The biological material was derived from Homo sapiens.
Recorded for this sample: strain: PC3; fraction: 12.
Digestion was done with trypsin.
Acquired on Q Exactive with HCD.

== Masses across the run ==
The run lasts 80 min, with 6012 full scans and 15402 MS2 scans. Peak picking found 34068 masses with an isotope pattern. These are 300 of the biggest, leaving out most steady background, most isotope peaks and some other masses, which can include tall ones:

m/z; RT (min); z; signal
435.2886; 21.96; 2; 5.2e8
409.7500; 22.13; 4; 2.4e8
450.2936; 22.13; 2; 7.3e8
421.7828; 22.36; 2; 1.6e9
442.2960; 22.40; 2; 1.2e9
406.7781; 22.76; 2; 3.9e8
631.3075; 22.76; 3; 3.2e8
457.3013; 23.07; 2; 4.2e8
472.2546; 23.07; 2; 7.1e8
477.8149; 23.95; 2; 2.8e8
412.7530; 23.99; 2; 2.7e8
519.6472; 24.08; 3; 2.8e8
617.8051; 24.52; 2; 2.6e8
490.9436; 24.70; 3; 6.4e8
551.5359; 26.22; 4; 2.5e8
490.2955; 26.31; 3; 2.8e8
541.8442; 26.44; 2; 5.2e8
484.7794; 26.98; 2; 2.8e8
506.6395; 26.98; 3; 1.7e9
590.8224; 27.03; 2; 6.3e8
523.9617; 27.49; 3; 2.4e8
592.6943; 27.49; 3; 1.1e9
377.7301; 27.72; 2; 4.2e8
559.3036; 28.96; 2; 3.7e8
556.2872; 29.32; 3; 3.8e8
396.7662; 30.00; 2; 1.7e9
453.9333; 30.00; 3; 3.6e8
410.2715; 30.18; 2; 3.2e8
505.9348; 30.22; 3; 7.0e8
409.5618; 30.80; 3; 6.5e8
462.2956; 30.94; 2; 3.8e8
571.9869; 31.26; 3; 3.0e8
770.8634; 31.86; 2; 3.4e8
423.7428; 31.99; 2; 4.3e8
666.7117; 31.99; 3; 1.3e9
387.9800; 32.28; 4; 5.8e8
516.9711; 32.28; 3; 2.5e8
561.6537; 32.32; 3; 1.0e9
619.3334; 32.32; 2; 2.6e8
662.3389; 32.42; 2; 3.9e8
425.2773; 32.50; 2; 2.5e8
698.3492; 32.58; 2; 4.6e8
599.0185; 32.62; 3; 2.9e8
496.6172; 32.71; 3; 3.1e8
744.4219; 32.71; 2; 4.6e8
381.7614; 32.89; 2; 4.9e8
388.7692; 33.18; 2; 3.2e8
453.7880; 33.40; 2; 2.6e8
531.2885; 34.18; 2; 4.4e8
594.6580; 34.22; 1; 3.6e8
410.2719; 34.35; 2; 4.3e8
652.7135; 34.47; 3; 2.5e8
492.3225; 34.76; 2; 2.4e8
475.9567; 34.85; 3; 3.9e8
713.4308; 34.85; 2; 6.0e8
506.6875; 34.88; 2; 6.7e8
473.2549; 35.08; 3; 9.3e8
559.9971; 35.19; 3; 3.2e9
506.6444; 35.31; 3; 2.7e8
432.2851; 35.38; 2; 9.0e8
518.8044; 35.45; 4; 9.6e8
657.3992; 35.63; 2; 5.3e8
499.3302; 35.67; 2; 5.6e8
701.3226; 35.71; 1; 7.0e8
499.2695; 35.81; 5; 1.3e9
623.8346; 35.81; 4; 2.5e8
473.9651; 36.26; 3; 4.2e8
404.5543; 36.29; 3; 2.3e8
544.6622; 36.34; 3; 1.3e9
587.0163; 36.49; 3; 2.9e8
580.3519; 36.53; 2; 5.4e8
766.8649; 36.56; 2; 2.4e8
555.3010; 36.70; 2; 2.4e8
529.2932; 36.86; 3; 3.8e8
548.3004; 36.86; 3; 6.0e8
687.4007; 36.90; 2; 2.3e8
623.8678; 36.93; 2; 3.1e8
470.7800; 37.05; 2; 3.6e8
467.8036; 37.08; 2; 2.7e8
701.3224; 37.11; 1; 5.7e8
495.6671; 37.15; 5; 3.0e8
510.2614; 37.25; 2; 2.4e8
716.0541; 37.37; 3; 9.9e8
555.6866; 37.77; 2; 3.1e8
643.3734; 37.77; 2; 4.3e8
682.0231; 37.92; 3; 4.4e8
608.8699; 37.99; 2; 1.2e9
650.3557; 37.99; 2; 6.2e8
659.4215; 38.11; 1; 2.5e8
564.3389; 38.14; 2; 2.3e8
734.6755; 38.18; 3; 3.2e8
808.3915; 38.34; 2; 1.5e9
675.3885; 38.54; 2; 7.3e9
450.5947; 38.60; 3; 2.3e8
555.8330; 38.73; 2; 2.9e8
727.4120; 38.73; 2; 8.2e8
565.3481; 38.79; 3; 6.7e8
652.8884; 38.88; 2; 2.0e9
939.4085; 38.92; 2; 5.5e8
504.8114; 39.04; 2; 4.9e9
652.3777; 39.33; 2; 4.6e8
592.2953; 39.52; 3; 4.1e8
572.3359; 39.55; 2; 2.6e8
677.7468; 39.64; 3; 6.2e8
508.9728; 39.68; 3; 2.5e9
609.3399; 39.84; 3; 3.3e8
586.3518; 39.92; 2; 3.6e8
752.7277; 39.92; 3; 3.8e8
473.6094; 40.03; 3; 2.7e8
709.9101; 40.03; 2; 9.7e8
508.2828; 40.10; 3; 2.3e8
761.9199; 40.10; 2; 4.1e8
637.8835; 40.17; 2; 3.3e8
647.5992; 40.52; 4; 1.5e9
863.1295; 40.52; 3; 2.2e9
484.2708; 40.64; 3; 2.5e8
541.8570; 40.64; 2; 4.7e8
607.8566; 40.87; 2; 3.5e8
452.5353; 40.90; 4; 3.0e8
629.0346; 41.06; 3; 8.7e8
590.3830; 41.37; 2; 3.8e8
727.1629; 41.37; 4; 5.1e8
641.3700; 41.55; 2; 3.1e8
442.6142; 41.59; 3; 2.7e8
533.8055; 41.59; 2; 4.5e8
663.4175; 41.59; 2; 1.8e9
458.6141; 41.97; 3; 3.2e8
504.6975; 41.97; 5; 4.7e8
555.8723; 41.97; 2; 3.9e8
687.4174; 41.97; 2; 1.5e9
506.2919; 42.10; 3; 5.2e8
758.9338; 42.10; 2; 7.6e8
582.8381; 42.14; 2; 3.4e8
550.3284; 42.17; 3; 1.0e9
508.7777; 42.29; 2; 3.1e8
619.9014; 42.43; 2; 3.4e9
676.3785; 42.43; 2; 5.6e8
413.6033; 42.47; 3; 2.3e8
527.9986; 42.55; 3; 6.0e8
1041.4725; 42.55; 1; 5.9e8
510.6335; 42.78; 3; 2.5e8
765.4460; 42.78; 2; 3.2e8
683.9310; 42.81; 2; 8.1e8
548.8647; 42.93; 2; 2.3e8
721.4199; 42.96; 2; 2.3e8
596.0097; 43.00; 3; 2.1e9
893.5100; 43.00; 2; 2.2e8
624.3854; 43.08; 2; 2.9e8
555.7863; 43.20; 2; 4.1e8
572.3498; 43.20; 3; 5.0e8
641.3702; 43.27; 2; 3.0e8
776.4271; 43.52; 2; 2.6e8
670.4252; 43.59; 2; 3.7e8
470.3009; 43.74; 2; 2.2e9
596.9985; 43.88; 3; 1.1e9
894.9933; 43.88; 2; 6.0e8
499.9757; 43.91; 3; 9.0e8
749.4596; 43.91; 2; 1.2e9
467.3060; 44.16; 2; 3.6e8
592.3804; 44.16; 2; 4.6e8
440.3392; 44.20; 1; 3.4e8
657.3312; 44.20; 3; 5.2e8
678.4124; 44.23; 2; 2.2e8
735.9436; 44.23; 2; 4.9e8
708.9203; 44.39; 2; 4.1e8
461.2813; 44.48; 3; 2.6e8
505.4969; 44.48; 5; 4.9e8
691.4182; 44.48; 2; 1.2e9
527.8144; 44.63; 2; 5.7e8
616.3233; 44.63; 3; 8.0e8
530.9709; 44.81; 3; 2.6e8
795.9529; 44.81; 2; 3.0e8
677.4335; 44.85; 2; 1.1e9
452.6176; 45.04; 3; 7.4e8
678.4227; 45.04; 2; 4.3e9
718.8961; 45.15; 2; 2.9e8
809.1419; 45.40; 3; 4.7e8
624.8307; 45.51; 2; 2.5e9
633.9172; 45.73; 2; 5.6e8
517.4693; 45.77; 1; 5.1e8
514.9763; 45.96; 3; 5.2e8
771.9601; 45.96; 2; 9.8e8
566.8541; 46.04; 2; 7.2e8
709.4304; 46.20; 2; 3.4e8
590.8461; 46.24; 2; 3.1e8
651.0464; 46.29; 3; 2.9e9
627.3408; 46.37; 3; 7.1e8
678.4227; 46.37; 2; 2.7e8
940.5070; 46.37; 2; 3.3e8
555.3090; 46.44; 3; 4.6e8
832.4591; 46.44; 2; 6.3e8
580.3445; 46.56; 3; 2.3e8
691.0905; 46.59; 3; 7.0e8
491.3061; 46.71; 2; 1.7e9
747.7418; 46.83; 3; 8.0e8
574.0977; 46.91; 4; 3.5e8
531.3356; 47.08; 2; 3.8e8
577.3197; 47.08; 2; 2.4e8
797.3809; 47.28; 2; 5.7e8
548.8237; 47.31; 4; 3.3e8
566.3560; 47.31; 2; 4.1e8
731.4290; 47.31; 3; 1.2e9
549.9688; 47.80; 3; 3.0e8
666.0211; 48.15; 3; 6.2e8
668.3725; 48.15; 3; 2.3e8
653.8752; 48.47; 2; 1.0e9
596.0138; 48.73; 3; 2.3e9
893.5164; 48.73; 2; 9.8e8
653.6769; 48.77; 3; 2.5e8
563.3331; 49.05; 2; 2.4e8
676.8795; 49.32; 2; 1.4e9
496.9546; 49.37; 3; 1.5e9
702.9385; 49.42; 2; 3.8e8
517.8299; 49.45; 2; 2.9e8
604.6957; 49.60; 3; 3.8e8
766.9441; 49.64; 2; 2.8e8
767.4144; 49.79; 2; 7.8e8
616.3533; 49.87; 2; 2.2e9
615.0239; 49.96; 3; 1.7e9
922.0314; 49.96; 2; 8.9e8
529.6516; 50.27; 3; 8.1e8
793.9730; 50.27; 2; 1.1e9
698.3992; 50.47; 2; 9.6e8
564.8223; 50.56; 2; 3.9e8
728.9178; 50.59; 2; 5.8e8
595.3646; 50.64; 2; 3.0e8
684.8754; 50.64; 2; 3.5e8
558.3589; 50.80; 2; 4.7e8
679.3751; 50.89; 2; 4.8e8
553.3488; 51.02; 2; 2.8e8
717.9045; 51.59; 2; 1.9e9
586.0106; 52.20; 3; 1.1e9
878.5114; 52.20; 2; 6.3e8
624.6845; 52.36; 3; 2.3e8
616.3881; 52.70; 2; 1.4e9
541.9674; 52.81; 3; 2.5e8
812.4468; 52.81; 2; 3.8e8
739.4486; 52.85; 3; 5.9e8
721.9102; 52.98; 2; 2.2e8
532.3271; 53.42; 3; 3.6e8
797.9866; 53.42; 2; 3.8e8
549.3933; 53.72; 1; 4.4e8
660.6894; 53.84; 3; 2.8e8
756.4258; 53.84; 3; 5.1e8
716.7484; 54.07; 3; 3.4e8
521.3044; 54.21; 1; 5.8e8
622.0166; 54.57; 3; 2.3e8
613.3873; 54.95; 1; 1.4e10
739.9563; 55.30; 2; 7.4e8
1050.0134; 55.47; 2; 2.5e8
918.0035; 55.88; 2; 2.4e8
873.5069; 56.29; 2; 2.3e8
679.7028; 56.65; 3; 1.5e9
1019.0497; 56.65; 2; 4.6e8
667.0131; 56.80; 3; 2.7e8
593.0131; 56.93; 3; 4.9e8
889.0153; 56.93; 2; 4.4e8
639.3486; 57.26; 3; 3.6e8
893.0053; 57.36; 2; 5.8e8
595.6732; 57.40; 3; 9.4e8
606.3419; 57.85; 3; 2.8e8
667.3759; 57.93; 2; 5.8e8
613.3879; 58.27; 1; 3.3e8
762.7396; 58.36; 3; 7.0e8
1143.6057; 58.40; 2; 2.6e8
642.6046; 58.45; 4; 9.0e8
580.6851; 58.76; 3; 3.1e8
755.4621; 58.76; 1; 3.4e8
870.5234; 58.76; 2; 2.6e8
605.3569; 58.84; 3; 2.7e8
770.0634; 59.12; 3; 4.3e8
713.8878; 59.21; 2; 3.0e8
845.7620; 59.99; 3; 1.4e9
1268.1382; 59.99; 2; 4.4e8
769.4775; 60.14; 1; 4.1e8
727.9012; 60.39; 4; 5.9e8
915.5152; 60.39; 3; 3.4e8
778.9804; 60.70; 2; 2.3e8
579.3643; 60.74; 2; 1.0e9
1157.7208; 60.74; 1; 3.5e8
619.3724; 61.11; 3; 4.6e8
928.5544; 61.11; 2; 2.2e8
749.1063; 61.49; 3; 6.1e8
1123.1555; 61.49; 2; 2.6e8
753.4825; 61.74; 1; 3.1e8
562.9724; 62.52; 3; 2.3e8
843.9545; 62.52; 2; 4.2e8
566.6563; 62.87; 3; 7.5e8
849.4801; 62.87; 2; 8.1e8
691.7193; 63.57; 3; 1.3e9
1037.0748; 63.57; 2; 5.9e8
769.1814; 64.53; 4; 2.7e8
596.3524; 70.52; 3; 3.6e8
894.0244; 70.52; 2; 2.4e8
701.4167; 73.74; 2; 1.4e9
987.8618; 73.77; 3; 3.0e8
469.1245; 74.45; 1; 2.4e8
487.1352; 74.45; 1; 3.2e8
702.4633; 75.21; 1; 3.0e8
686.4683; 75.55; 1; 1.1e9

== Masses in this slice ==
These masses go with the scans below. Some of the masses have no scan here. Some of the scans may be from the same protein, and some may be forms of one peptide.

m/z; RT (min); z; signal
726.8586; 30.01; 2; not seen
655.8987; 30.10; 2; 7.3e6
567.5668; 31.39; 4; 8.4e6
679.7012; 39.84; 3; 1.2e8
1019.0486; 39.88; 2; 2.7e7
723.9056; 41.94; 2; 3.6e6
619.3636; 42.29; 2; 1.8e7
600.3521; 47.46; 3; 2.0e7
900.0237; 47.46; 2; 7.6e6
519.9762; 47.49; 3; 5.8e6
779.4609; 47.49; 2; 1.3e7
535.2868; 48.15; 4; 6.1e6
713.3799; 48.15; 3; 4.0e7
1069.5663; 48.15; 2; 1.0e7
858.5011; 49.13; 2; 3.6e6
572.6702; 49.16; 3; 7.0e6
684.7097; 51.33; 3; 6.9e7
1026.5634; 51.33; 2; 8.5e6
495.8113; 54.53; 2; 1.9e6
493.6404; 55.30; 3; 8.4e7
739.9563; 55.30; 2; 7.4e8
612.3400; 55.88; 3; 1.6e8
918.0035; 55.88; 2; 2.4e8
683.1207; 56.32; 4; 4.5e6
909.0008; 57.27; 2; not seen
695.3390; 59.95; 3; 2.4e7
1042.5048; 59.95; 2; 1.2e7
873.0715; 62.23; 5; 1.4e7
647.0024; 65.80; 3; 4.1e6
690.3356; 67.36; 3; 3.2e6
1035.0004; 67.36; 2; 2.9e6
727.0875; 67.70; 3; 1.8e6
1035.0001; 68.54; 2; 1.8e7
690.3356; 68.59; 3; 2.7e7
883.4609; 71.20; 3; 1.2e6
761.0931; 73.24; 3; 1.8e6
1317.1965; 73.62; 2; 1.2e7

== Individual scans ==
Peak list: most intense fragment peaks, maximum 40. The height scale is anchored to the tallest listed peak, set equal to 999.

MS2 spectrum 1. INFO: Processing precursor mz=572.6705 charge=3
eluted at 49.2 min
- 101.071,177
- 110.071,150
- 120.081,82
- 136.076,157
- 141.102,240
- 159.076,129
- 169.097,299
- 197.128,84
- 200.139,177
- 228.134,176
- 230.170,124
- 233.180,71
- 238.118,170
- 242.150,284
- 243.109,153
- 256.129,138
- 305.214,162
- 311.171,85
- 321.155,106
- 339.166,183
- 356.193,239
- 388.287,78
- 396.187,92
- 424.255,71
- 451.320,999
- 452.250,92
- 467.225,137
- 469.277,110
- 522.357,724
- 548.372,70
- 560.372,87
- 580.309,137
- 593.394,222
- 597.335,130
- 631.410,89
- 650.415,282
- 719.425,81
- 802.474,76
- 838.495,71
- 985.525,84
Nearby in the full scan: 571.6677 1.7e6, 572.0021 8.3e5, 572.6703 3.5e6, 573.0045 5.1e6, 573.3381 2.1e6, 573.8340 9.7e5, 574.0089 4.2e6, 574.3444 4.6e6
Peak assignments: 451.320 is y1, 522.357 is y2, 593.394 is y3, 650.415 is y4, 838.495 is y6, 242.150 is b3, 597.335 is b6, 467.225 is b5-NH3, 580.309 is b6-NH3, 101.071 is a2, 141.102 is internal-PA-CO, 159.076 is internal-AS, 169.097 is internal-PA, 200.139 is internal-NI-CO, 228.134 is internal-NI, 238.118 is internal-PAS-H2O, 243.109 is internal-QN, 256.129 is internal-PAS, 356.193 is internal-LQN, 469.277 is internal-LQNI, 305.214 is whole tag
ID: GALQNIIPASTGAAK[+304.2071]
Probability correct: 0.99
From: Glyceraldehyde-3-phosphate dehydrogenase (GAPDH, P04406)

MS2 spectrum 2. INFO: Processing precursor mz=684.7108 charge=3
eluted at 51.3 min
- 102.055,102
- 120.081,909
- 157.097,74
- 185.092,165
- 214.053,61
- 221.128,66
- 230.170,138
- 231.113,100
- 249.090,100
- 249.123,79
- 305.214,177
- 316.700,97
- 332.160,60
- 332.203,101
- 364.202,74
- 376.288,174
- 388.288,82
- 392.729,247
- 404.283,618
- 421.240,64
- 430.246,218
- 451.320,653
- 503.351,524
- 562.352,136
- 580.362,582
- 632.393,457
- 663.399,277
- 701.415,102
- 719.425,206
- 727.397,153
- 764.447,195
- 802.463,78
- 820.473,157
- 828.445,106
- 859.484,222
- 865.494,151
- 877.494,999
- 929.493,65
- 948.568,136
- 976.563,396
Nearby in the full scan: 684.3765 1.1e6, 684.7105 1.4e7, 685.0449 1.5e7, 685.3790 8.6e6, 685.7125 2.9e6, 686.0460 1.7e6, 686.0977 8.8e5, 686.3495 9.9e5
Peak assignments: 451.320 is y1, 580.362 is y2, 727.397 is y3, 364.202 is y3++, 828.445 is y4, 929.493 is y5, 404.283 is b1, 503.351 is b2, 632.393 is b3, 719.425 is b4, 820.473 is b5, 877.494 is b6, 976.563 is b7, 562.352 is y2-H2O, 663.399 is y3-CH4SO, 332.203 is y3-CH4SO++, 764.447 is y4-CH4SO, 865.494 is y5-CH4SO, 701.415 is b4-H2O, 802.463 is b5-H2O, 859.484 is b6-H2O, 376.288 is a1, 948.568 is a7, 157.097 is internal-GV, 221.128 is internal-FT-CO, 231.113 is internal-FT-H2O, 249.090 is internal-TM[+15.9949], 249.123 is internal-FT, 102.055 is immonium E, 120.081 is immonium F, 305.214 is whole tag
ID: [+304.2071]-VVESTGVFTTM[+15.9949]EK[+304.2071]
Probability correct: 0.99
From: Glyceraldehyde-3-phosphate dehydrogenase (GAPDH, P04406)

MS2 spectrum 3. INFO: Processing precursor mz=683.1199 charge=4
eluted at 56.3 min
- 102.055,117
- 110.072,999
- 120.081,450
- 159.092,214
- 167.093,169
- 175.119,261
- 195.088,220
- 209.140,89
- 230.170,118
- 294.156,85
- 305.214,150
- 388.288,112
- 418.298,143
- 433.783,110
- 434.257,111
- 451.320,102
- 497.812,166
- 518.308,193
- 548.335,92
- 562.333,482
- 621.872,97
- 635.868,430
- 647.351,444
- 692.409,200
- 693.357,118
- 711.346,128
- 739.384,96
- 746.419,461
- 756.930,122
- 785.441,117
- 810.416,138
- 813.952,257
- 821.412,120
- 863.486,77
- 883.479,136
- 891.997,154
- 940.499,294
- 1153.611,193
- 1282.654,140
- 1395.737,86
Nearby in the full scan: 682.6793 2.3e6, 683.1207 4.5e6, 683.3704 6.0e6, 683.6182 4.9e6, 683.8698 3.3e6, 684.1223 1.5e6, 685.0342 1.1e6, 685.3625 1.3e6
Peak assignments: 175.119 is y1, 711.346 is y5, 810.416 is y6, 434.257 is b1, 433.783 is b2++, 497.812 is b3++, 562.333 is b4++, 635.868 is b5++, 692.409 is b6++, 756.930 is b7++, 785.441 is b8++, 813.952 is b9++, 863.486 is b10++, 891.997 is b11++, 518.308 is y4-CH4SO, 647.351 is y5-CH4SO, 746.419 is y6-CH4SO, 940.499 is y8-CH4SO, 1153.611 is y11-CH4SO, 1282.654 is y12-CH4SO, 1395.737 is y13-CH4SO, 883.479 is b11-NH3++, 167.093 is internal-GH-CO, 195.088 is internal-GH, 294.156 is internal-VGH, 102.055 is immonium E, 110.072 is immonium H, 120.081 is immonium F, 305.214 is whole tag
ID: [+304.2071]-EK[+304.2071]QEFLEGGVGHVEM[+15.9949]LFR
Probability correct: 0.99
From: WD repeat domain phosphoinositide-interacting protein 3 (WDR45B, Q5MNZ6)

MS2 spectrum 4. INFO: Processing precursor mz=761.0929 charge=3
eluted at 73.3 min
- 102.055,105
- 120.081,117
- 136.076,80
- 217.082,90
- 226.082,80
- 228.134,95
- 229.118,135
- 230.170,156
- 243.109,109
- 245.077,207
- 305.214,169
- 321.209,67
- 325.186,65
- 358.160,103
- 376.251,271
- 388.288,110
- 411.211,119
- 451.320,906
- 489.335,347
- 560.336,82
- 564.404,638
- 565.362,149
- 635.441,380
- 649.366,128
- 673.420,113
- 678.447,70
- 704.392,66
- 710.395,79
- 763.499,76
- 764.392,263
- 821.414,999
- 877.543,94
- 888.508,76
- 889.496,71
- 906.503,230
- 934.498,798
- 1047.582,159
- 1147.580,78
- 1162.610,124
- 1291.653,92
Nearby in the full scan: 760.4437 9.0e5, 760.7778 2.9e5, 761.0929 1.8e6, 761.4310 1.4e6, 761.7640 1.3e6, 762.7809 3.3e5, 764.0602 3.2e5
Peak assignments: 451.320 is y1, 564.404 is y2, 635.441 is y3, 763.499 is y4, 877.543 is y5, 560.336 is y7++, 376.251 is b1, 489.335 is b2, 649.366 is b3, 764.392 is b4, 821.414 is b5, 934.498 is b6, 1047.582 is b7, 1162.610 is b8, 1291.653 is b9, 906.503 is a6, 217.082 is internal-DE-CO, 228.134 is internal-LN, 229.118 is internal-ID, 243.109 is internal-NQ, 245.077 is internal-DE, 358.160 is internal-IDE, 102.055 is immonium E, 305.214 is whole tag
ID: [+304.2071]-ALC[+57.0215]DGLIDELNQALK[+304.2071]
Probability correct: 0.99
From: Enoyl-CoA hydratase, mitochondrial (ECHS1, P30084)

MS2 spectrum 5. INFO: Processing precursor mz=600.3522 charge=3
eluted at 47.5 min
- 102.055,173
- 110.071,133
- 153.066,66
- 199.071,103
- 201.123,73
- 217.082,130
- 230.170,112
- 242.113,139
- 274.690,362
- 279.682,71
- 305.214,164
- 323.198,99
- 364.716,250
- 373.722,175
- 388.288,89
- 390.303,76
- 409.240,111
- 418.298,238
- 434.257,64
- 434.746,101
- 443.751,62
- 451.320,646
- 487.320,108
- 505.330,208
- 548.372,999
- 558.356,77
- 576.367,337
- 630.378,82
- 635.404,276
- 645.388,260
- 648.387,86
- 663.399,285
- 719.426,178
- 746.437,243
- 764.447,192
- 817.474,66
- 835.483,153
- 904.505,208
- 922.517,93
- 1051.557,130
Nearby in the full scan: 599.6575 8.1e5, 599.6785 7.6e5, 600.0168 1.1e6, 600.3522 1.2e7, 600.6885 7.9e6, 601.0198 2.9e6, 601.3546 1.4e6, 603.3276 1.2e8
Peak assignments: 451.320 is y1, 548.372 is y2, 274.690 is y2++, 635.404 is y3, 418.298 is b1, 505.330 is b2, 576.367 is b3, 663.399 is b4, 764.447 is b5, 835.483 is b6, 922.517 is b7, 1051.557 is b8, 487.320 is b2-H2O, 558.356 is b3-H2O, 645.388 is b4-H2O, 746.437 is b5-H2O, 817.474 is b6-H2O, 904.505 is b7-H2O, 390.303 is a1, 199.071 is internal-SE-H2O, 201.123 is internal-LS, 217.082 is internal-SE, 102.055 is immonium E, 305.214 is whole tag
ID: [+304.2071]-LSASTASELSPK[+304.2071]
Probability correct: 0.99
From: MAP7 domain-containing protein 1 (MAP7D1, Q3KQU3)

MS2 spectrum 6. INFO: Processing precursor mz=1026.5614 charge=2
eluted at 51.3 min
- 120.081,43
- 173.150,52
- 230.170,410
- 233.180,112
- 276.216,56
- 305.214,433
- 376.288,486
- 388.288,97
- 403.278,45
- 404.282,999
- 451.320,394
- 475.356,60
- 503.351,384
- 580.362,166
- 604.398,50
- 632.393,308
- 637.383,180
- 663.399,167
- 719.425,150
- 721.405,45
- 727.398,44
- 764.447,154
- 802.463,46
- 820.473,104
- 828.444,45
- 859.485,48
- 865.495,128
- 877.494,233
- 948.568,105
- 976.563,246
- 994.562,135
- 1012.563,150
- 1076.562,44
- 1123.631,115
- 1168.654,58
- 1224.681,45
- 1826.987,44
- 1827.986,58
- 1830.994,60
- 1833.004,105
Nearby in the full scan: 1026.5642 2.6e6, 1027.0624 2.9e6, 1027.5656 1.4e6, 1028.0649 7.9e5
Same neutral mass as scan 2, at another charge and at about the same time. Recurring here: that scan's b4, b5, b6, b7, y1, y2, y3 and y4.
Peak assignments: 451.320 is y1, 580.362 is y2, 727.398 is y3, 828.444 is y4, 1076.562 is y6, 404.282 is b1, 503.351 is b2, 632.393 is b3, 719.425 is b4, 820.473 is b5, 877.494 is b6, 976.563 is b7, 1123.631 is b8, 1224.681 is b9, 663.399 is y3-CH4SO, 764.447 is y4-CH4SO, 865.495 is y5-CH4SO, 1012.563 is y6-CH4SO, 1168.654 is y8-CH4SO, 802.463 is b5-H2O, 859.485 is b6-H2O, 376.288 is a1, 475.356 is a2, 604.398 is a3, 948.568 is a7, 994.562 is precursor-CH4SO++, 120.081 is immonium F, 305.214 is whole tag
ID: [+304.2071]-VVESTGVFTTM[+15.9949]EK[+304.2071]
Probability correct: 0.99
From: Glyceraldehyde-3-phosphate dehydrogenase (GAPDH, P04406)

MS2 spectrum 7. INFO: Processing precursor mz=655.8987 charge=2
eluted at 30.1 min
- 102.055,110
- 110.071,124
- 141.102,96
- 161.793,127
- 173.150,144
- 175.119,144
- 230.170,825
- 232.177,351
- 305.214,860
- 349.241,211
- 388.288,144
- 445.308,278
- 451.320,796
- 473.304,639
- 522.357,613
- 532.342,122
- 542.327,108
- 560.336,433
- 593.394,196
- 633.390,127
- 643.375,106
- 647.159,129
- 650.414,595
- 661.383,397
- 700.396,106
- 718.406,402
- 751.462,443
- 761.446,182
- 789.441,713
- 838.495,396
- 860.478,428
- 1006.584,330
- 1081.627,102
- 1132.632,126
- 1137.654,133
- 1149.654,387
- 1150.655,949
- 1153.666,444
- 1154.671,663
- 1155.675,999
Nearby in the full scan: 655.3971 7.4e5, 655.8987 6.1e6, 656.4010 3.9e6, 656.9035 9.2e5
Relative to scan 1, the neutral mass is about 405.21 Da lighter. The peaks in common include that scan's y1, y2, y3, y4 and y6.
Peak assignments: 451.320 is y1, 522.357 is y2, 593.394 is y3, 650.414 is y4, 751.462 is y5, 838.495 is y6, 473.304 is b2, 560.336 is b3, 661.383 is b4, 718.406 is b5, 789.441 is b6, 860.478 is b7, 633.390 is y4-NH3, 542.327 is b3-H2O, 643.375 is b4-H2O, 700.396 is b5-H2O, 445.308 is a2, 532.342 is a3, 761.446 is a6, 305.214 is whole tag
ID: [+304.2071]-PASTGAAK[+304.2071]
Probability correct: 0.99
From: Glyceraldehyde-3-phosphate dehydrogenase (GAPDH, P04406) (or a close relative)

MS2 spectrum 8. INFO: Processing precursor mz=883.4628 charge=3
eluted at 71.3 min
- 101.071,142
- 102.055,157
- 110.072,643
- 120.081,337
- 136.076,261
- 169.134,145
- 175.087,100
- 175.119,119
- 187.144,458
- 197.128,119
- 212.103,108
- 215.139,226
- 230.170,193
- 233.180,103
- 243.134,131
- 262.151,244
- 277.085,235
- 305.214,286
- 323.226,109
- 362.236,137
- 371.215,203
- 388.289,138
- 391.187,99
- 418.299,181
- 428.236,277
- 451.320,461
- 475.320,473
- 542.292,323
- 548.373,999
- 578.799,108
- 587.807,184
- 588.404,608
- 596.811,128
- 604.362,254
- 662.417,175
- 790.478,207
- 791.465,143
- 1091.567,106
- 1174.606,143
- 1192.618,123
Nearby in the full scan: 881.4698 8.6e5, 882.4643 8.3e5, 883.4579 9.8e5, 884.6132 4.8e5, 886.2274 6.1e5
Peak assignments: 451.320 is y1, 548.373 is y2, 662.417 is y3, 791.465 is y4, 362.236 is b1, 475.320 is b2, 588.404 is b3, 790.478 is b4, 1091.567 is b7, 1192.618 is b8, 1174.606 is b8-H2O, 187.144 is internal-TL-CO, 197.128 is internal-TL-H2O, 212.103 is internal-NP, 215.139 is internal-TL, 243.134 is internal-LE, 277.085 is internal-M[+15.9949]E, 102.055 is immonium E, 136.076 is immonium Y, 305.214 is whole tag
ID: [+304.2071]-GIIW[+15.9949]GEDTLM[+15.9949]EYLENPK[+304.2071]
Probability correct: 0.90
From: Cytochrome c (CYCS, P99999)

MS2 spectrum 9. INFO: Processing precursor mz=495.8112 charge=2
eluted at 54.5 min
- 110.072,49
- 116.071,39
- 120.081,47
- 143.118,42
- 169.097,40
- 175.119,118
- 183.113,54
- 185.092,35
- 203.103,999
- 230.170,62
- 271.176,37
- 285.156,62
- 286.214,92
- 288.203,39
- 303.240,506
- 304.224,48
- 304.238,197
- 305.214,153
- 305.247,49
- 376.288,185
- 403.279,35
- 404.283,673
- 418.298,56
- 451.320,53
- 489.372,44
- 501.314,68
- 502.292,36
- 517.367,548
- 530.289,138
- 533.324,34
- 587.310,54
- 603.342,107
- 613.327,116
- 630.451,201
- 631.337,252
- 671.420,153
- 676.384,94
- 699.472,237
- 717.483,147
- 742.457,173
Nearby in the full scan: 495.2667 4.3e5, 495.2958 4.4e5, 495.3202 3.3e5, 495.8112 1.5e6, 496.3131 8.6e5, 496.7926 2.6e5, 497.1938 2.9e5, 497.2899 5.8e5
Peak assignments: 203.103 is y2, 404.283 is b1, 517.367 is b2, 630.451 is b3, 717.483 is b4, 185.092 is y2-H2O, 699.472 is b4-H2O, 376.288 is a1, 489.372 is a2, 169.097 is internal-AP, 305.214 is whole tag
ID: [+304.2071]-VIISAPS
Probability correct: 0.95
From: Glyceraldehyde-3-phosphate dehydrogenase (GAPDH, P04406)

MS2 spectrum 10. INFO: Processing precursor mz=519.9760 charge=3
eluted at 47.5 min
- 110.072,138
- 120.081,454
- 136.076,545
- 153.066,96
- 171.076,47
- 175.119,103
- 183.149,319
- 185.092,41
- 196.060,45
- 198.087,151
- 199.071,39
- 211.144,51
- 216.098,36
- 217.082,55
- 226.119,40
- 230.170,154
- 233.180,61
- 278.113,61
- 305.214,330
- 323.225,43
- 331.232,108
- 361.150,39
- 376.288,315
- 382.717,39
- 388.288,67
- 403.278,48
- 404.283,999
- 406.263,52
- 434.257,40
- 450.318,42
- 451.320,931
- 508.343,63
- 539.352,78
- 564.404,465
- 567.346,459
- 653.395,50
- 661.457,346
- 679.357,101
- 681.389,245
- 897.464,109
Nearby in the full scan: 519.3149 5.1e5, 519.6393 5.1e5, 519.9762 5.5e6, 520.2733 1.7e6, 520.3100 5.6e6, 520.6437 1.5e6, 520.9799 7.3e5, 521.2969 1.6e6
Peak assignments: 451.320 is y1, 564.404 is y2, 661.457 is y3, 331.232 is y3++, 404.283 is b1, 567.346 is b2, 681.389 is b3, 897.464 is b5, 376.288 is a1, 539.352 is a2, 653.395 is a3, 183.149 is internal-PL-CO, 198.087 is internal-NT-H2O, 199.071 is internal-TD-H2O, 211.144 is internal-PL, 216.098 is internal-NT, 217.082 is internal-TD, 278.113 is internal-YN, 136.076 is immonium Y, 305.214 is whole tag
ID: [+304.2071]-VYNTDPLK[+304.2071]
Probability correct: 0.98
From: WD repeat domain phosphoinositide-interacting protein 3 (WDR45B, Q5MNZ6)

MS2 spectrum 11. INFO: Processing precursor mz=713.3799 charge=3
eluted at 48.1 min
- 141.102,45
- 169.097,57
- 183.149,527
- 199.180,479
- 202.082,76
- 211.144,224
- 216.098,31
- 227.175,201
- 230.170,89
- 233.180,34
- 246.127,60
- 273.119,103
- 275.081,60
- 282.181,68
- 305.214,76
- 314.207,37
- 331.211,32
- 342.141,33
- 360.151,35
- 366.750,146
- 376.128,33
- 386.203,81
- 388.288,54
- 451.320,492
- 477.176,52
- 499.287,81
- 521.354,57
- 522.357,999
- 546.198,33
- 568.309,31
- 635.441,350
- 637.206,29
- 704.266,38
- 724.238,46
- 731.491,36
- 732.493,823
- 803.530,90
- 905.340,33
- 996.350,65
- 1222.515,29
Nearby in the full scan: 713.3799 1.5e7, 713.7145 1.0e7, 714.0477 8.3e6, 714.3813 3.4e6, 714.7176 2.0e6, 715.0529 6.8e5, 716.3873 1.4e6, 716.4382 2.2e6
Peak assignments: 451.320 is y1, 522.357 is y2, 635.441 is y3, 732.493 is y4, 366.750 is y4++, 803.530 is y5, 227.175 is b2, 314.207 is b3, 499.287 is b5, 1222.515 is b11, 568.309 is b6-H2O, 199.180 is a2, 141.102 is internal-AP-CO, 169.097 is internal-AP, 183.149 is internal-PL-CO, 202.082 is internal-SN, 211.144 is internal-PL, 216.098 is internal-TN, 273.119 is internal-SNA, 275.081 is internal-NC[+57.0215], 282.181 is internal-LAP, 360.151 is internal-SNAS, 376.128 is internal-TNC[+57.0215], 386.203 is internal-ISNA, 477.176 is internal-C[+57.0215]TTN, 305.214 is whole tag
ID: IISNASC[+57.0215]TTNC[+57.0215]LAPLAK[+304.2071]
Probability correct: 0.99
From: Glyceraldehyde-3-phosphate dehydrogenase (GAPDH, P04406)

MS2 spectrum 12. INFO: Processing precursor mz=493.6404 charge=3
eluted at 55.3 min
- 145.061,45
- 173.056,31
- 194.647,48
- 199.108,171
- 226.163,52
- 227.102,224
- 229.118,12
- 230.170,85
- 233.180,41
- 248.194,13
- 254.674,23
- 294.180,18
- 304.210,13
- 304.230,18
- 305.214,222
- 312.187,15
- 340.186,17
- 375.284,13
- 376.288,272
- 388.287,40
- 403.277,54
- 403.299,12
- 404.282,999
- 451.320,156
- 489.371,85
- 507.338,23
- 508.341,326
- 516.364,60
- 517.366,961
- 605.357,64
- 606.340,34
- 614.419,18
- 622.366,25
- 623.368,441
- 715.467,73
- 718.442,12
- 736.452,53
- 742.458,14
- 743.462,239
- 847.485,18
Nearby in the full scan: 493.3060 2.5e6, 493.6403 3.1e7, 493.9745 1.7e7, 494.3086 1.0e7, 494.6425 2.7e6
Peak assignments: 451.320 is y1, 226.163 is y1++, 508.341 is y2, 254.674 is y2++, 623.368 is y3, 312.187 is y3++, 736.452 is y4, 404.282 is b1, 517.366 is b2, 614.419 is b3, 743.462 is b4, 605.357 is y3-H2O, 606.340 is y3-NH3, 718.442 is y4-H2O, 847.485 is y5-H2O, 376.288 is a1, 489.371 is a2, 715.467 is a4, 145.061 is internal-N[+0.9840]G-CO, 173.056 is internal-N[+0.9840]G, 199.108 is internal-PE-CO, 227.102 is internal-PE, 229.118 is internal-LN[+0.9840], 340.186 is internal-IPE, 305.214 is whole tag
ID: [+304.2071]-VIPELN[+0.9840]GK[+304.2071]
Probability correct: 0.99
From: Glyceraldehyde-3-phosphate dehydrogenase (GAPDH, P04406)

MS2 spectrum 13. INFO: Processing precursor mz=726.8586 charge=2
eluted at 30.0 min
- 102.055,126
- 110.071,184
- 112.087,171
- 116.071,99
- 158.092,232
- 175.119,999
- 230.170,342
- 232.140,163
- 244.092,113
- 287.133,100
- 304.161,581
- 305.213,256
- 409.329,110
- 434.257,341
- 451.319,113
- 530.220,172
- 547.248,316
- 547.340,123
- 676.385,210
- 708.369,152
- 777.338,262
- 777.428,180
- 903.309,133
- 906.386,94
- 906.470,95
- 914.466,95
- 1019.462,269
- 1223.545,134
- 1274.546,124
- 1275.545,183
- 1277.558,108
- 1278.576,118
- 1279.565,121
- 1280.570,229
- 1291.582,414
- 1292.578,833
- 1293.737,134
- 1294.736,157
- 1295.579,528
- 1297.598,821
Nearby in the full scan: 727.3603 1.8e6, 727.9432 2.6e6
Peak assignments: 175.119 is y1, 304.161 is y2, 547.248 is y4, 777.338 is y6, 906.386 is y7, 1019.462 is y8, 434.257 is b1, 547.340 is b2, 676.385 is b3, 777.428 is b4, 906.470 is b5, 158.092 is y1-NH3, 287.133 is y2-NH3, 530.220 is y4-NH3, 244.092 is internal-EN, 102.055 is immonium E, 112.087 is immonium R-NH3, 305.213 is whole tag
ID: [+304.2071]-ELETENEER
Probability correct: 0.95
From: Mitochondrial nucleoid-associated protein 1 (MTNAP1, Q9BSJ5)

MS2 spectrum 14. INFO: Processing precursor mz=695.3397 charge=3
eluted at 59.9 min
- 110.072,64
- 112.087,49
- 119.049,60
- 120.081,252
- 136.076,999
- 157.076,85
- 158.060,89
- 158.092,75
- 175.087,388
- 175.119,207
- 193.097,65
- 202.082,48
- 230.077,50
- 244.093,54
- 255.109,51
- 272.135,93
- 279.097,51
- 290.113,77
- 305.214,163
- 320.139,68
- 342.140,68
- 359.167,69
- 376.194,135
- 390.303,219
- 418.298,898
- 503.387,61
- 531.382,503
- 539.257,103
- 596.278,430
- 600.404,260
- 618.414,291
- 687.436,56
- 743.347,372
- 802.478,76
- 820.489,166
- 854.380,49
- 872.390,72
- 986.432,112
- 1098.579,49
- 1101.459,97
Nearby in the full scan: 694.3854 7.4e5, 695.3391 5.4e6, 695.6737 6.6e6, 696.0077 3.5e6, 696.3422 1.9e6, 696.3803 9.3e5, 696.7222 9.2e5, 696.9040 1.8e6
Peak assignments: 175.119 is y1, 376.194 is y3, 539.257 is y4, 596.278 is y5, 743.347 is y6, 872.390 is y7, 986.432 is y8, 1101.459 is y9, 418.298 is b1, 531.382 is b2, 618.414 is b3, 820.489 is b4, 1098.579 is b6, 158.092 is y1-NH3, 272.135 is y2-NH3, 359.167 is y3-NH3, 854.380 is y7-H2O, 600.404 is b3-H2O, 802.478 is b4-H2O, 390.303 is a1, 503.387 is a2, 202.082 is internal-SN, 230.077 is internal-DN, 244.093 is internal-NE, 279.097 is internal-YD, 290.113 is internal-SW[+15.9949], 112.087 is immonium R-NH3, 120.081 is immonium F, 136.076 is immonium Y, 305.214 is whole tag
ID: [+304.2071]-LISW[+15.9949]YDNEFGYSNR
Probability correct: 0.90
From: Glyceraldehyde-3-phosphate dehydrogenase (GAPDH, P04406)

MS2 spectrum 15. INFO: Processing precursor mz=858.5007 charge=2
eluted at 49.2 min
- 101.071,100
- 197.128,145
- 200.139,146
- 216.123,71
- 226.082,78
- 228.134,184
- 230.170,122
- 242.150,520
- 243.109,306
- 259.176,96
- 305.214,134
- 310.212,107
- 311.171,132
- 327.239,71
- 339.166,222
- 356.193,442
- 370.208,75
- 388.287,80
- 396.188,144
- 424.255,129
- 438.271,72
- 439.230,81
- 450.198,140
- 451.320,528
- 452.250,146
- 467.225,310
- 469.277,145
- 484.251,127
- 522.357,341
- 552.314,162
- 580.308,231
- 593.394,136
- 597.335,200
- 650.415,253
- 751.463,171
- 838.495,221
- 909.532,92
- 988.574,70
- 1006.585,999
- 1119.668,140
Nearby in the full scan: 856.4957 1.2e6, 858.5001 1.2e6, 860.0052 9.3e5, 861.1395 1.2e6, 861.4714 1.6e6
The same neutral mass as scan 1, in a different charge state and at about the same time. The peaks in common include that scan's b3, b6, y1, y2, y3, y4 and y6.
Peak assignments: 451.320 is y1, 522.357 is y2, 593.394 is y3, 650.415 is y4, 751.463 is y5, 838.495 is y6, 909.532 is y7, 1006.585 is y8, 1119.668 is y9, 242.150 is b3, 370.208 is b4, 484.251 is b5, 597.335 is b6, 988.574 is y8-H2O, 467.225 is b5-NH3, 580.308 is b6-NH3, 101.071 is a2, 200.139 is internal-NI-CO, 228.134 is internal-NI, 243.109 is internal-QN, 356.193 is internal-LQN, 438.271 is internal-NIIP, 469.277 is internal-LQNI, 305.214 is whole tag
ID: GALQNIIPASTGAAK[+304.2071]
Probability correct: 0.99
From: Glyceraldehyde-3-phosphate dehydrogenase (GAPDH, P04406)

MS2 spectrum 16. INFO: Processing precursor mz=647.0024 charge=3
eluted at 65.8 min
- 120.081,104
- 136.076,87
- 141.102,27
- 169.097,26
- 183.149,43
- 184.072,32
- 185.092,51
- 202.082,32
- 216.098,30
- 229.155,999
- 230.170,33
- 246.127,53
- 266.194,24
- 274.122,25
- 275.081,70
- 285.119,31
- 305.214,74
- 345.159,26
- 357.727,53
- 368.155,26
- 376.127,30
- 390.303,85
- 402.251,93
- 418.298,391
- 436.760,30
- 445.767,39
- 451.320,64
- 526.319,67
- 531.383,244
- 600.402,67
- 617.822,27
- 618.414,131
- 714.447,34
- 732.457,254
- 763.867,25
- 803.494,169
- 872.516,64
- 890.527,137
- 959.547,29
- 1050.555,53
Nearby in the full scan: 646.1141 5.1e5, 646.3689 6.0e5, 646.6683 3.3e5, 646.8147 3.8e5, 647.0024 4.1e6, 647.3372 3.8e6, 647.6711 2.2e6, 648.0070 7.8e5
Peak assignments: 229.155 is y2, 418.298 is b1, 531.383 is b2, 618.414 is b3, 732.457 is b4, 803.494 is b5, 890.527 is b6, 1050.555 is b7, 600.402 is b3-H2O, 714.447 is b4-H2O, 872.516 is b6-H2O, 390.303 is a1, 141.102 is internal-AP-CO, 169.097 is internal-AP, 184.072 is internal-SN-H2O, 202.082 is internal-SN, 216.098 is internal-TN, 246.127 is internal-C[+57.0215]L-CO, 274.122 is internal-C[+57.0215]L, 275.081 is internal-NC[+57.0215], 345.159 is internal-C[+57.0215]LA, 376.127 is internal-TNC[+57.0215], 305.214 is whole tag
ID: [+304.2071]-IISNASC[+57.0215]TTNC[+57.0215]LAPL
Probability correct: 0.99
From: Glyceraldehyde-3-phosphate dehydrogenase (GAPDH, P04406)

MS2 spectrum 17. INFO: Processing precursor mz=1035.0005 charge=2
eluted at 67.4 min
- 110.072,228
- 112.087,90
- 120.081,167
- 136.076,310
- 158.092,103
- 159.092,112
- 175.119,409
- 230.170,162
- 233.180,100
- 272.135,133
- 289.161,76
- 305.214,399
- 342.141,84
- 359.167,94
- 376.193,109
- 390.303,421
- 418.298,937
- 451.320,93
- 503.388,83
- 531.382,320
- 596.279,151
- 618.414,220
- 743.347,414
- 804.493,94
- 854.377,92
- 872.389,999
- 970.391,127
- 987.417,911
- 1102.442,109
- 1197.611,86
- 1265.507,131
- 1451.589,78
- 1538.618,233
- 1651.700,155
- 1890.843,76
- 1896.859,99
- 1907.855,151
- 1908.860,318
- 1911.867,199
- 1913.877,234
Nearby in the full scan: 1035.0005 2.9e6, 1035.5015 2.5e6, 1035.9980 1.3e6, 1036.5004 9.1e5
Relative to scan 14, this peptide measures about 15.01 Da lighter. Recurring here: that scan's b1, b2, b3, y1, y3, y5, y6 and y7.
Peak assignments: 175.119 is y1, 289.161 is y2, 376.193 is y3, 596.279 is y5, 743.347 is y6, 872.389 is y7, 987.417 is y8, 1102.442 is y9, 1265.507 is y10, 1451.589 is y11, 1538.618 is y12, 1651.700 is y13, 418.298 is b1, 531.382 is b2, 618.414 is b3, 804.493 is b4, 1197.611 is b7, 158.092 is y1-NH3, 272.135 is y2-NH3, 359.167 is y3-NH3, 854.377 is y7-H2O, 970.391 is y8-NH3, 390.303 is a1, 503.388 is a2, 112.087 is immonium R-NH3, 120.081 is immonium F, 136.076 is immonium Y, 159.092 is immonium W, 305.214 is whole tag
ID: [+304.2071]-LISWYDN[+0.9840]EFGYSNR
Probability correct: 0.99
From: Glyceraldehyde-3-phosphate dehydrogenase (GAPDH, P04406)

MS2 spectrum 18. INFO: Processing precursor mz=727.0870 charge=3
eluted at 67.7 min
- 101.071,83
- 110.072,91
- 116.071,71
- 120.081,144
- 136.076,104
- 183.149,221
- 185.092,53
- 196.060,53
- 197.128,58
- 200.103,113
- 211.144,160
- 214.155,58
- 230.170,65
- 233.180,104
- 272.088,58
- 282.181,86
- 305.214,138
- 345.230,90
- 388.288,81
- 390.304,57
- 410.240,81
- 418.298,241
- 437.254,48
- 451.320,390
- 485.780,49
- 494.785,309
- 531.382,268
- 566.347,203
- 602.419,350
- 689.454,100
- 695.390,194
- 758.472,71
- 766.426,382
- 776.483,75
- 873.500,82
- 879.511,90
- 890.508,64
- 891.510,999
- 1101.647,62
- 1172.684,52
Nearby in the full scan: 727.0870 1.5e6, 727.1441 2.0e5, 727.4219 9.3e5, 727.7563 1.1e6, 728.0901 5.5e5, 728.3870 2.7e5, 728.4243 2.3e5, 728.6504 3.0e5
Peak assignments: 451.320 is y1, 566.347 is y2, 695.390 is y3, 766.426 is y4, 879.511 is y5, 418.298 is b1, 531.382 is b2, 602.419 is b3, 689.454 is b4, 776.483 is b5, 891.510 is b6, 1101.647 is b8, 1172.684 is b9, 758.472 is b5-H2O, 873.500 is b6-H2O, 390.304 is a1, 183.149 is internal-PL-CO, 200.103 is internal-AQ, 211.144 is internal-PL, 282.181 is internal-PLA, 410.240 is internal-PLAQ, 101.071 is immonium Q, 305.214 is whole tag
ID: [+304.2071]-LLASSDPLAQIAEDK[+304.2071]
Probability correct: 0.99
From: Mannose-6-phosphate isomerase (MPI, P34949)

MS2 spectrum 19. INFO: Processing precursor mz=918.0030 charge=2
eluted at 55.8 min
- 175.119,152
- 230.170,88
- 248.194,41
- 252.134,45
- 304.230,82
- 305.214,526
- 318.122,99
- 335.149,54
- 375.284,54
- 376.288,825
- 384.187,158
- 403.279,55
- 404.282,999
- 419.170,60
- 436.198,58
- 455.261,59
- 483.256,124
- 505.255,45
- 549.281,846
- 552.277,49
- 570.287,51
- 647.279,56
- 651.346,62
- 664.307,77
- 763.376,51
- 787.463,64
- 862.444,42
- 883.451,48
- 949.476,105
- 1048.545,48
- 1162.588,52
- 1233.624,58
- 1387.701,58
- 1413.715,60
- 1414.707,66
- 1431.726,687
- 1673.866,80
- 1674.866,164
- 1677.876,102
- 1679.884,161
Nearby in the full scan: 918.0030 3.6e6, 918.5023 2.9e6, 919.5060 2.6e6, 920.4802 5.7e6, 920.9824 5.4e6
Peak assignments: 175.119 is y1, 335.149 is y2, 436.198 is y3, 549.281 is y4, 664.307 is y5, 763.376 is y6, 862.444 is y7, 949.476 is y8, 1048.545 is y9, 1162.588 is y10, 1233.624 is y11, 1431.726 is y13, 404.282 is b1, 787.463 is b5, 318.122 is y2-NH3, 419.170 is y3-NH3, 647.279 is y5-NH3, 1413.715 is y13-H2O, 1414.707 is y13-NH3, 376.288 is a1, 384.187 is internal-PTAN, 483.256 is internal-PTANV, 570.287 is internal-PTANVS, 305.214 is whole tag
ID: [+304.2071]-VPTANVSVVDLTC[+57.0215]R
Probability correct: 0.99
From: Glyceraldehyde-3-phosphate dehydrogenase (GAPDH, P04406)

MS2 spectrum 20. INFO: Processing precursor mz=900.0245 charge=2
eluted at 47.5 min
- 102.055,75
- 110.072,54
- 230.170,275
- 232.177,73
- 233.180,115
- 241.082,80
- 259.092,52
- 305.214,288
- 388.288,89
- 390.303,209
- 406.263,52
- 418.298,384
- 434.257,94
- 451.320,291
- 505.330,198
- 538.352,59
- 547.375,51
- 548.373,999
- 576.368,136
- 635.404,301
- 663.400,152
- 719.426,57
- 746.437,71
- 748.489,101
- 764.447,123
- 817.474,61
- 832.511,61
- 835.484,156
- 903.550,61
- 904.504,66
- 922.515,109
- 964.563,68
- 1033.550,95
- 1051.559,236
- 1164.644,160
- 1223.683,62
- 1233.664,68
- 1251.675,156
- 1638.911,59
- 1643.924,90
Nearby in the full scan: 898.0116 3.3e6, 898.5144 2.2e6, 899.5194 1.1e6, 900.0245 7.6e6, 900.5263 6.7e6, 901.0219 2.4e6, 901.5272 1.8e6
The same neutral mass as scan 5, in a different charge state and at about the same time. Recurring here: that scan's b4, b5, b6, b7, b8, y1, y2 and y3.
Peak assignments: 451.320 is y1, 548.373 is y2, 635.404 is y3, 748.489 is y4, 964.563 is y6, 1223.683 is y9, 418.298 is b1, 505.330 is b2, 576.368 is b3, 663.400 is b4, 764.447 is b5, 835.484 is b6, 922.515 is b7, 1051.559 is b8, 1164.644 is b9, 1251.675 is b10, 746.437 is b5-H2O, 817.474 is b6-H2O, 904.504 is b7-H2O, 1033.550 is b8-H2O, 1233.664 is b10-H2O, 390.303 is a1, 102.055 is immonium E, 305.214 is whole tag
ID: [+304.2071]-LSASTASELSPK[+304.2071]
Probability correct: 0.99
From: MAP7 domain-containing protein 1 (MAP7D1, Q3KQU3)

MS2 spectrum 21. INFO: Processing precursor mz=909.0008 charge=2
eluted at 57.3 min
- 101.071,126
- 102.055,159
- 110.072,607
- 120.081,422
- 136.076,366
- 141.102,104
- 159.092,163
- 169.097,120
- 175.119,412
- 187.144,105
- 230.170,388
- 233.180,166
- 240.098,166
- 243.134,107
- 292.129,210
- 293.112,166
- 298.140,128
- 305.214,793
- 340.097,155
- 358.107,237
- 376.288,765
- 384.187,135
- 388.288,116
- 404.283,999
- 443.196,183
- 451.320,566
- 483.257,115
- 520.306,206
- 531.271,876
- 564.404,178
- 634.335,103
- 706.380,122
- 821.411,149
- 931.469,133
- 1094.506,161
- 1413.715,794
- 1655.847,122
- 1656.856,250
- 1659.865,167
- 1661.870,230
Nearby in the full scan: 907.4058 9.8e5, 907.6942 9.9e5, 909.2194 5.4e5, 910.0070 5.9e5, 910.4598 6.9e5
Peak assignments: 175.119 is y1, 531.271 is y4, 931.469 is y8, 1413.715 is y13, 404.283 is b1, 376.288 is a1, 384.187 is internal-PTAN, 483.257 is internal-PTANV, 305.214 is whole tag
ID: [+304.2071]-VPTANVSVVDLT[-18.0106]C[+57.0215]R
Probability correct: 0.40
Other possibilities: anything else (prob. 0.60)
From: Glyceraldehyde-3-phosphate dehydrogenase (GAPDH, P04406), if the peptide is right

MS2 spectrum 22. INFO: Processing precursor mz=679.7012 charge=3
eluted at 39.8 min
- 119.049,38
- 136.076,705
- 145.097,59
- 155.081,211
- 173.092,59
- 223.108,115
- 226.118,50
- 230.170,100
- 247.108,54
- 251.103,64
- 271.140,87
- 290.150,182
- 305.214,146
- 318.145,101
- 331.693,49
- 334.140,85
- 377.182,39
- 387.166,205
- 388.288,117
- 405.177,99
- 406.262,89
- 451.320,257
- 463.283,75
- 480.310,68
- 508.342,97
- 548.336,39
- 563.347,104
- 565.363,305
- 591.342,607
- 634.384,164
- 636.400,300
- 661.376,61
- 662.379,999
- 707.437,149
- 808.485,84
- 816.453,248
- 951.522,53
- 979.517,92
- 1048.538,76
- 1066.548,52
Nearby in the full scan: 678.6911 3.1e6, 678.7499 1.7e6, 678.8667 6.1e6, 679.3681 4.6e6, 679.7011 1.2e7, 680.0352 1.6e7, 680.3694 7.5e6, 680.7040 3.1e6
Peak assignments: 451.320 is y1, 565.363 is y2, 636.400 is y3, 707.437 is y4, 808.485 is y5, 406.262 is b1, 463.283 is b2, 591.342 is b3, 662.379 is b4, 816.453 is b6, 979.517 is b7, 1066.548 is b8, 548.336 is y2-NH3, 1048.538 is b8-H2O, 563.347 is a3, 634.384 is a4, 951.522 is a7, 145.097 is internal-TA-CO, 155.081 is internal-PG, 173.092 is internal-TA, 223.108 is internal-YS-CO, 226.118 is internal-APG, 251.103 is internal-YS, 318.145 is internal-PGY, 405.177 is internal-PGYS, 136.076 is immonium Y, 305.214 is whole tag
ID: [+304.2071]-TGQAPGYSYTAANK[+304.2071]
Probability correct: 0.99
From: Cytochrome c (CYCS, P99999)

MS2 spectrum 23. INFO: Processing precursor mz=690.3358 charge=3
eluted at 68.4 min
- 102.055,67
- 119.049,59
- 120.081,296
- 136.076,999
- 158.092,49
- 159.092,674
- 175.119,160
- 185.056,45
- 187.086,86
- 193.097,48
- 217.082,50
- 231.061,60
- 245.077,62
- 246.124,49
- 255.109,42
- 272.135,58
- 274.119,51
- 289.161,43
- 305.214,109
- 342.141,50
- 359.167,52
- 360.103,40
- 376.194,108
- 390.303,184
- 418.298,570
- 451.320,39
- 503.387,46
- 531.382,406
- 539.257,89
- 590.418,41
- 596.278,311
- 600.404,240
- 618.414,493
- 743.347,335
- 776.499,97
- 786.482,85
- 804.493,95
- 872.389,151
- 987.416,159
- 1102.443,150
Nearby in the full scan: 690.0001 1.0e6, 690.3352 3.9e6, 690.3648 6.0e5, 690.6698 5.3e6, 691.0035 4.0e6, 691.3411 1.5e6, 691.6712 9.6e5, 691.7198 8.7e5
Same neutral mass as scan 17, at another charge. Shared peaks include that scan's y1, y2, y3, y5, y6, y7, y8 and y9.
Peak assignments: 175.119 is y1, 289.161 is y2, 376.194 is y3, 539.257 is y4, 596.278 is y5, 743.347 is y6, 872.389 is y7, 987.416 is y8, 1102.443 is y9, 418.298 is b1, 531.382 is b2, 618.414 is b3, 804.493 is b4, 158.092 is y1-NH3, 272.135 is y2-NH3, 359.167 is y3-NH3, 600.404 is b3-H2O, 786.482 is b4-H2O, 390.303 is a1, 503.387 is a2, 590.418 is a3, 776.499 is a4, 217.082 is internal-N[+0.9840]E-CO, 231.061 is internal-DN[+0.9840], 245.077 is internal-N[+0.9840]E, 246.124 is internal-SW-CO, 274.119 is internal-SW, 360.103 is internal-DN[+0.9840]E, 102.055 is immonium E, 120.081 is immonium F, 136.076 is immonium Y, 159.092 is immonium W, 305.214 is whole tag
ID: [+304.2071]-LISWYDN[+0.9840]EFGYSNR
Probability correct: 0.99
From: Glyceraldehyde-3-phosphate dehydrogenase (GAPDH, P04406)

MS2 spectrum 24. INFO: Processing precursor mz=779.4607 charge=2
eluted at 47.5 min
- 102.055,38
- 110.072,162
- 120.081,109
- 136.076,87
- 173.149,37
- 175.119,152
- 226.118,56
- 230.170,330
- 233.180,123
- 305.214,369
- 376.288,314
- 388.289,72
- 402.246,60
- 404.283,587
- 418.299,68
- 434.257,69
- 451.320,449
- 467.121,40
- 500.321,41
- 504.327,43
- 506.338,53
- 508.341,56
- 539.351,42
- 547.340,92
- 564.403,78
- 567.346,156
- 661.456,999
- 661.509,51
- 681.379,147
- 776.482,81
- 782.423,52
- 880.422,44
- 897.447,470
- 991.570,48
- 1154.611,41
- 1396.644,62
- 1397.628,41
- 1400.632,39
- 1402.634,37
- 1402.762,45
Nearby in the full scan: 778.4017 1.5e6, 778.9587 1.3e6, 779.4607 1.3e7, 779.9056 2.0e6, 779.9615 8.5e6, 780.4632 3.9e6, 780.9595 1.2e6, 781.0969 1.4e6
Same neutral mass as scan 10, in a different charge state and at about the same time. The peaks in common include scan 10's b1, b2, y1, y2 and y3.
Peak assignments: 451.320 is y1, 564.403 is y2, 661.456 is y3, 776.482 is y4, 991.570 is y6, 404.283 is b1, 567.346 is b2, 376.288 is a1, 539.351 is a2, 136.076 is immonium Y, 305.214 is whole tag
ID: [+304.2071]-VYNTDPLK[+304.2071]
Probability correct: 0.99
From: WD repeat domain phosphoinositide-interacting protein 3 (WDR45B, Q5MNZ6)

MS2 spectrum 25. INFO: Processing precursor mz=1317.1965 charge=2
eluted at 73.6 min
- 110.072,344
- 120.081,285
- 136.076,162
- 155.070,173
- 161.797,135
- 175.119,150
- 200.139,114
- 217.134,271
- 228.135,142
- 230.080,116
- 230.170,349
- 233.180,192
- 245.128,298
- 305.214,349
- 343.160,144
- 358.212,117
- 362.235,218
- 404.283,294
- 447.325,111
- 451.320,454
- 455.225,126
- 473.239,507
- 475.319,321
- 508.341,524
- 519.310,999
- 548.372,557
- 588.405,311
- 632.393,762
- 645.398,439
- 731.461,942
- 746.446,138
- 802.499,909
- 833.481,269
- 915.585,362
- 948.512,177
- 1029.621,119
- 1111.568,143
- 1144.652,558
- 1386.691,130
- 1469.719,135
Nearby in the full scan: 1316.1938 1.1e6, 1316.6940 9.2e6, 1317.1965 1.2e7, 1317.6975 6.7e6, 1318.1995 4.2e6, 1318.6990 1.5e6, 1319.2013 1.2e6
Peak assignments: 451.320 is y1, 548.372 is y2, 362.235 is b1, 475.319 is b2, 588.405 is b3, 447.325 is a2, 136.076 is immonium Y, 305.214 is whole tag
ID: [+304.2071]-GIIWGEDTLM[+15.9949]EYLENPK[+304.2071] via the M+1 peak
Probability correct: 0.60
Other possibilities: anything else (prob. 0.40)
From: Cytochrome c (CYCS, P99999), if the peptide is right

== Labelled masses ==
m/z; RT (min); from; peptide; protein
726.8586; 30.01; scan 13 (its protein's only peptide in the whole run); [+304.2071]-ELETENEER; MTNAP1 (rests on one peptide)
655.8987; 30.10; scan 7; [+304.2071]-PASTGAAK[+304.2071]; GAPDH (or a close relative)
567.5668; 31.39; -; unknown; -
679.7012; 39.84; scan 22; [+304.2071]-TGQAPGYSYTAANK[+304.2071]; CYCS
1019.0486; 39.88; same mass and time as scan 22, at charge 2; [+304.2071]-TGQAPGYSYTAANK[+304.2071]; CYCS
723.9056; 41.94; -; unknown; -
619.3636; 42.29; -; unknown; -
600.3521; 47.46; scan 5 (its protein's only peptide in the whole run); [+304.2071]-LSASTASELSPK[+304.2071]; MAP7D1 (rests on one peptide)
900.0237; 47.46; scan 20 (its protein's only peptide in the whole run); [+304.2071]-LSASTASELSPK[+304.2071]; MAP7D1 (rests on one peptide)
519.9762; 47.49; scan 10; [+304.2071]-VYNTDPLK[+304.2071]; WDR45B
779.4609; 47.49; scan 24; [+304.2071]-VYNTDPLK[+304.2071]; WDR45B
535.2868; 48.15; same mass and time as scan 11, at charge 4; IISNASC[+57.0215]TTNC[+57.0215]LAPLAK[+304.2071]; GAPDH
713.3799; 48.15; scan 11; IISNASC[+57.0215]TTNC[+57.0215]LAPLAK[+304.2071]; GAPDH
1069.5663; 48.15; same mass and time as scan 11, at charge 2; IISNASC[+57.0215]TTNC[+57.0215]LAPLAK[+304.2071]; GAPDH
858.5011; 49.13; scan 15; GALQNIIPASTGAAK[+304.2071]; GAPDH
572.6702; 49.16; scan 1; GALQNIIPASTGAAK[+304.2071]; GAPDH
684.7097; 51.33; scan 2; [+304.2071]-VVESTGVFTTM[+15.9949]EK[+304.2071]; GAPDH
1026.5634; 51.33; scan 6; [+304.2071]-VVESTGVFTTM[+15.9949]EK[+304.2071]; GAPDH
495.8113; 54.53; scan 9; [+304.2071]-VIISAPS; GAPDH
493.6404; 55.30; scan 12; [+304.2071]-VIPELN[+0.9840]GK[+304.2071]; GAPDH
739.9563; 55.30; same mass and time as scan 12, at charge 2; [+304.2071]-VIPELN[+0.9840]GK[+304.2071]; GAPDH
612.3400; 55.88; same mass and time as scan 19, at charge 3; [+304.2071]-VPTANVSVVDLTC[+57.0215]R; GAPDH
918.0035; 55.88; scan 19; [+304.2071]-VPTANVSVVDLTC[+57.0215]R; GAPDH
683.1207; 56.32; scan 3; [+304.2071]-EK[+304.2071]QEFLEGGVGHVEM[+15.9949]LFR; WDR45B
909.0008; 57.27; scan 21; [+304.2071]-VPTANVSVVDLT[-18.0106]C[+57.0215]R (only a guess); GAPDH, if the peptide is right
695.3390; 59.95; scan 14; [+304.2071]-LISW[+15.9949]YDNEFGYSNR; GAPDH
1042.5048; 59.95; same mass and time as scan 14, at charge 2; [+304.2071]-LISW[+15.9949]YDNEFGYSNR; GAPDH
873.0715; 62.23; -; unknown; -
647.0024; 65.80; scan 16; [+304.2071]-IISNASC[+57.0215]TTNC[+57.0215]LAPL; GAPDH
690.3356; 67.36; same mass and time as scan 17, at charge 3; [+304.2071]-LISWYDN[+0.9840]EFGYSNR; GAPDH
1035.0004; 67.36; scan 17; [+304.2071]-LISWYDN[+0.9840]EFGYSNR; GAPDH
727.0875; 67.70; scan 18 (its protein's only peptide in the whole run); [+304.2071]-LLASSDPLAQIAEDK[+304.2071]; MPI (rests on one peptide)
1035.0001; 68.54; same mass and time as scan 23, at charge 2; [+304.2071]-LISWYDN[+0.9840]EFGYSNR; GAPDH
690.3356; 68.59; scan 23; [+304.2071]-LISWYDN[+0.9840]EFGYSNR; GAPDH
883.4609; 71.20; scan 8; [+304.2071]-GIIW[+15.9949]GEDTLM[+15.9949]EYLENPK[+304.2071]; CYCS
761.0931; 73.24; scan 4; [+304.2071]-ALC[+57.0215]DGLIDELNQALK[+304.2071]; ECHS1
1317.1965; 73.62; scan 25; [+304.2071]-GIIWGEDTLM[+15.9949]EYLENPK[+304.2071] via the M+1 peak (uncertain); CYCS, if the peptide is right

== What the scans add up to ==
- Scans 1, 2, 6, 7, 9, 11, 12, 14, 15, 16, 17, 19 and 23: 9 peptides of Glyceraldehyde-3-phosphate dehydrogenase (GAPDH, P04406). These scans cover residues 95-107, 119-125, 146-162, 201-215, 220-227, 235-248 and 310-323 of its 335 residues. 1 of the peptides could also come from a close relative. Scan 21 may belong here too.
- Scans 3, 10 and 24: 2 peptides of WD repeat domain phosphoinositide-interacting protein 3 (WDR45B, Q5MNZ6). These scans cover residues 35-42 and 45-62 of its 344 residues.
- Scans 8 and 22: 2 peptides of Cytochrome c (CYCS, P99999). These scans cover residues 41-54 and 57-73 of its 105 residues. Scan 25 may belong here too.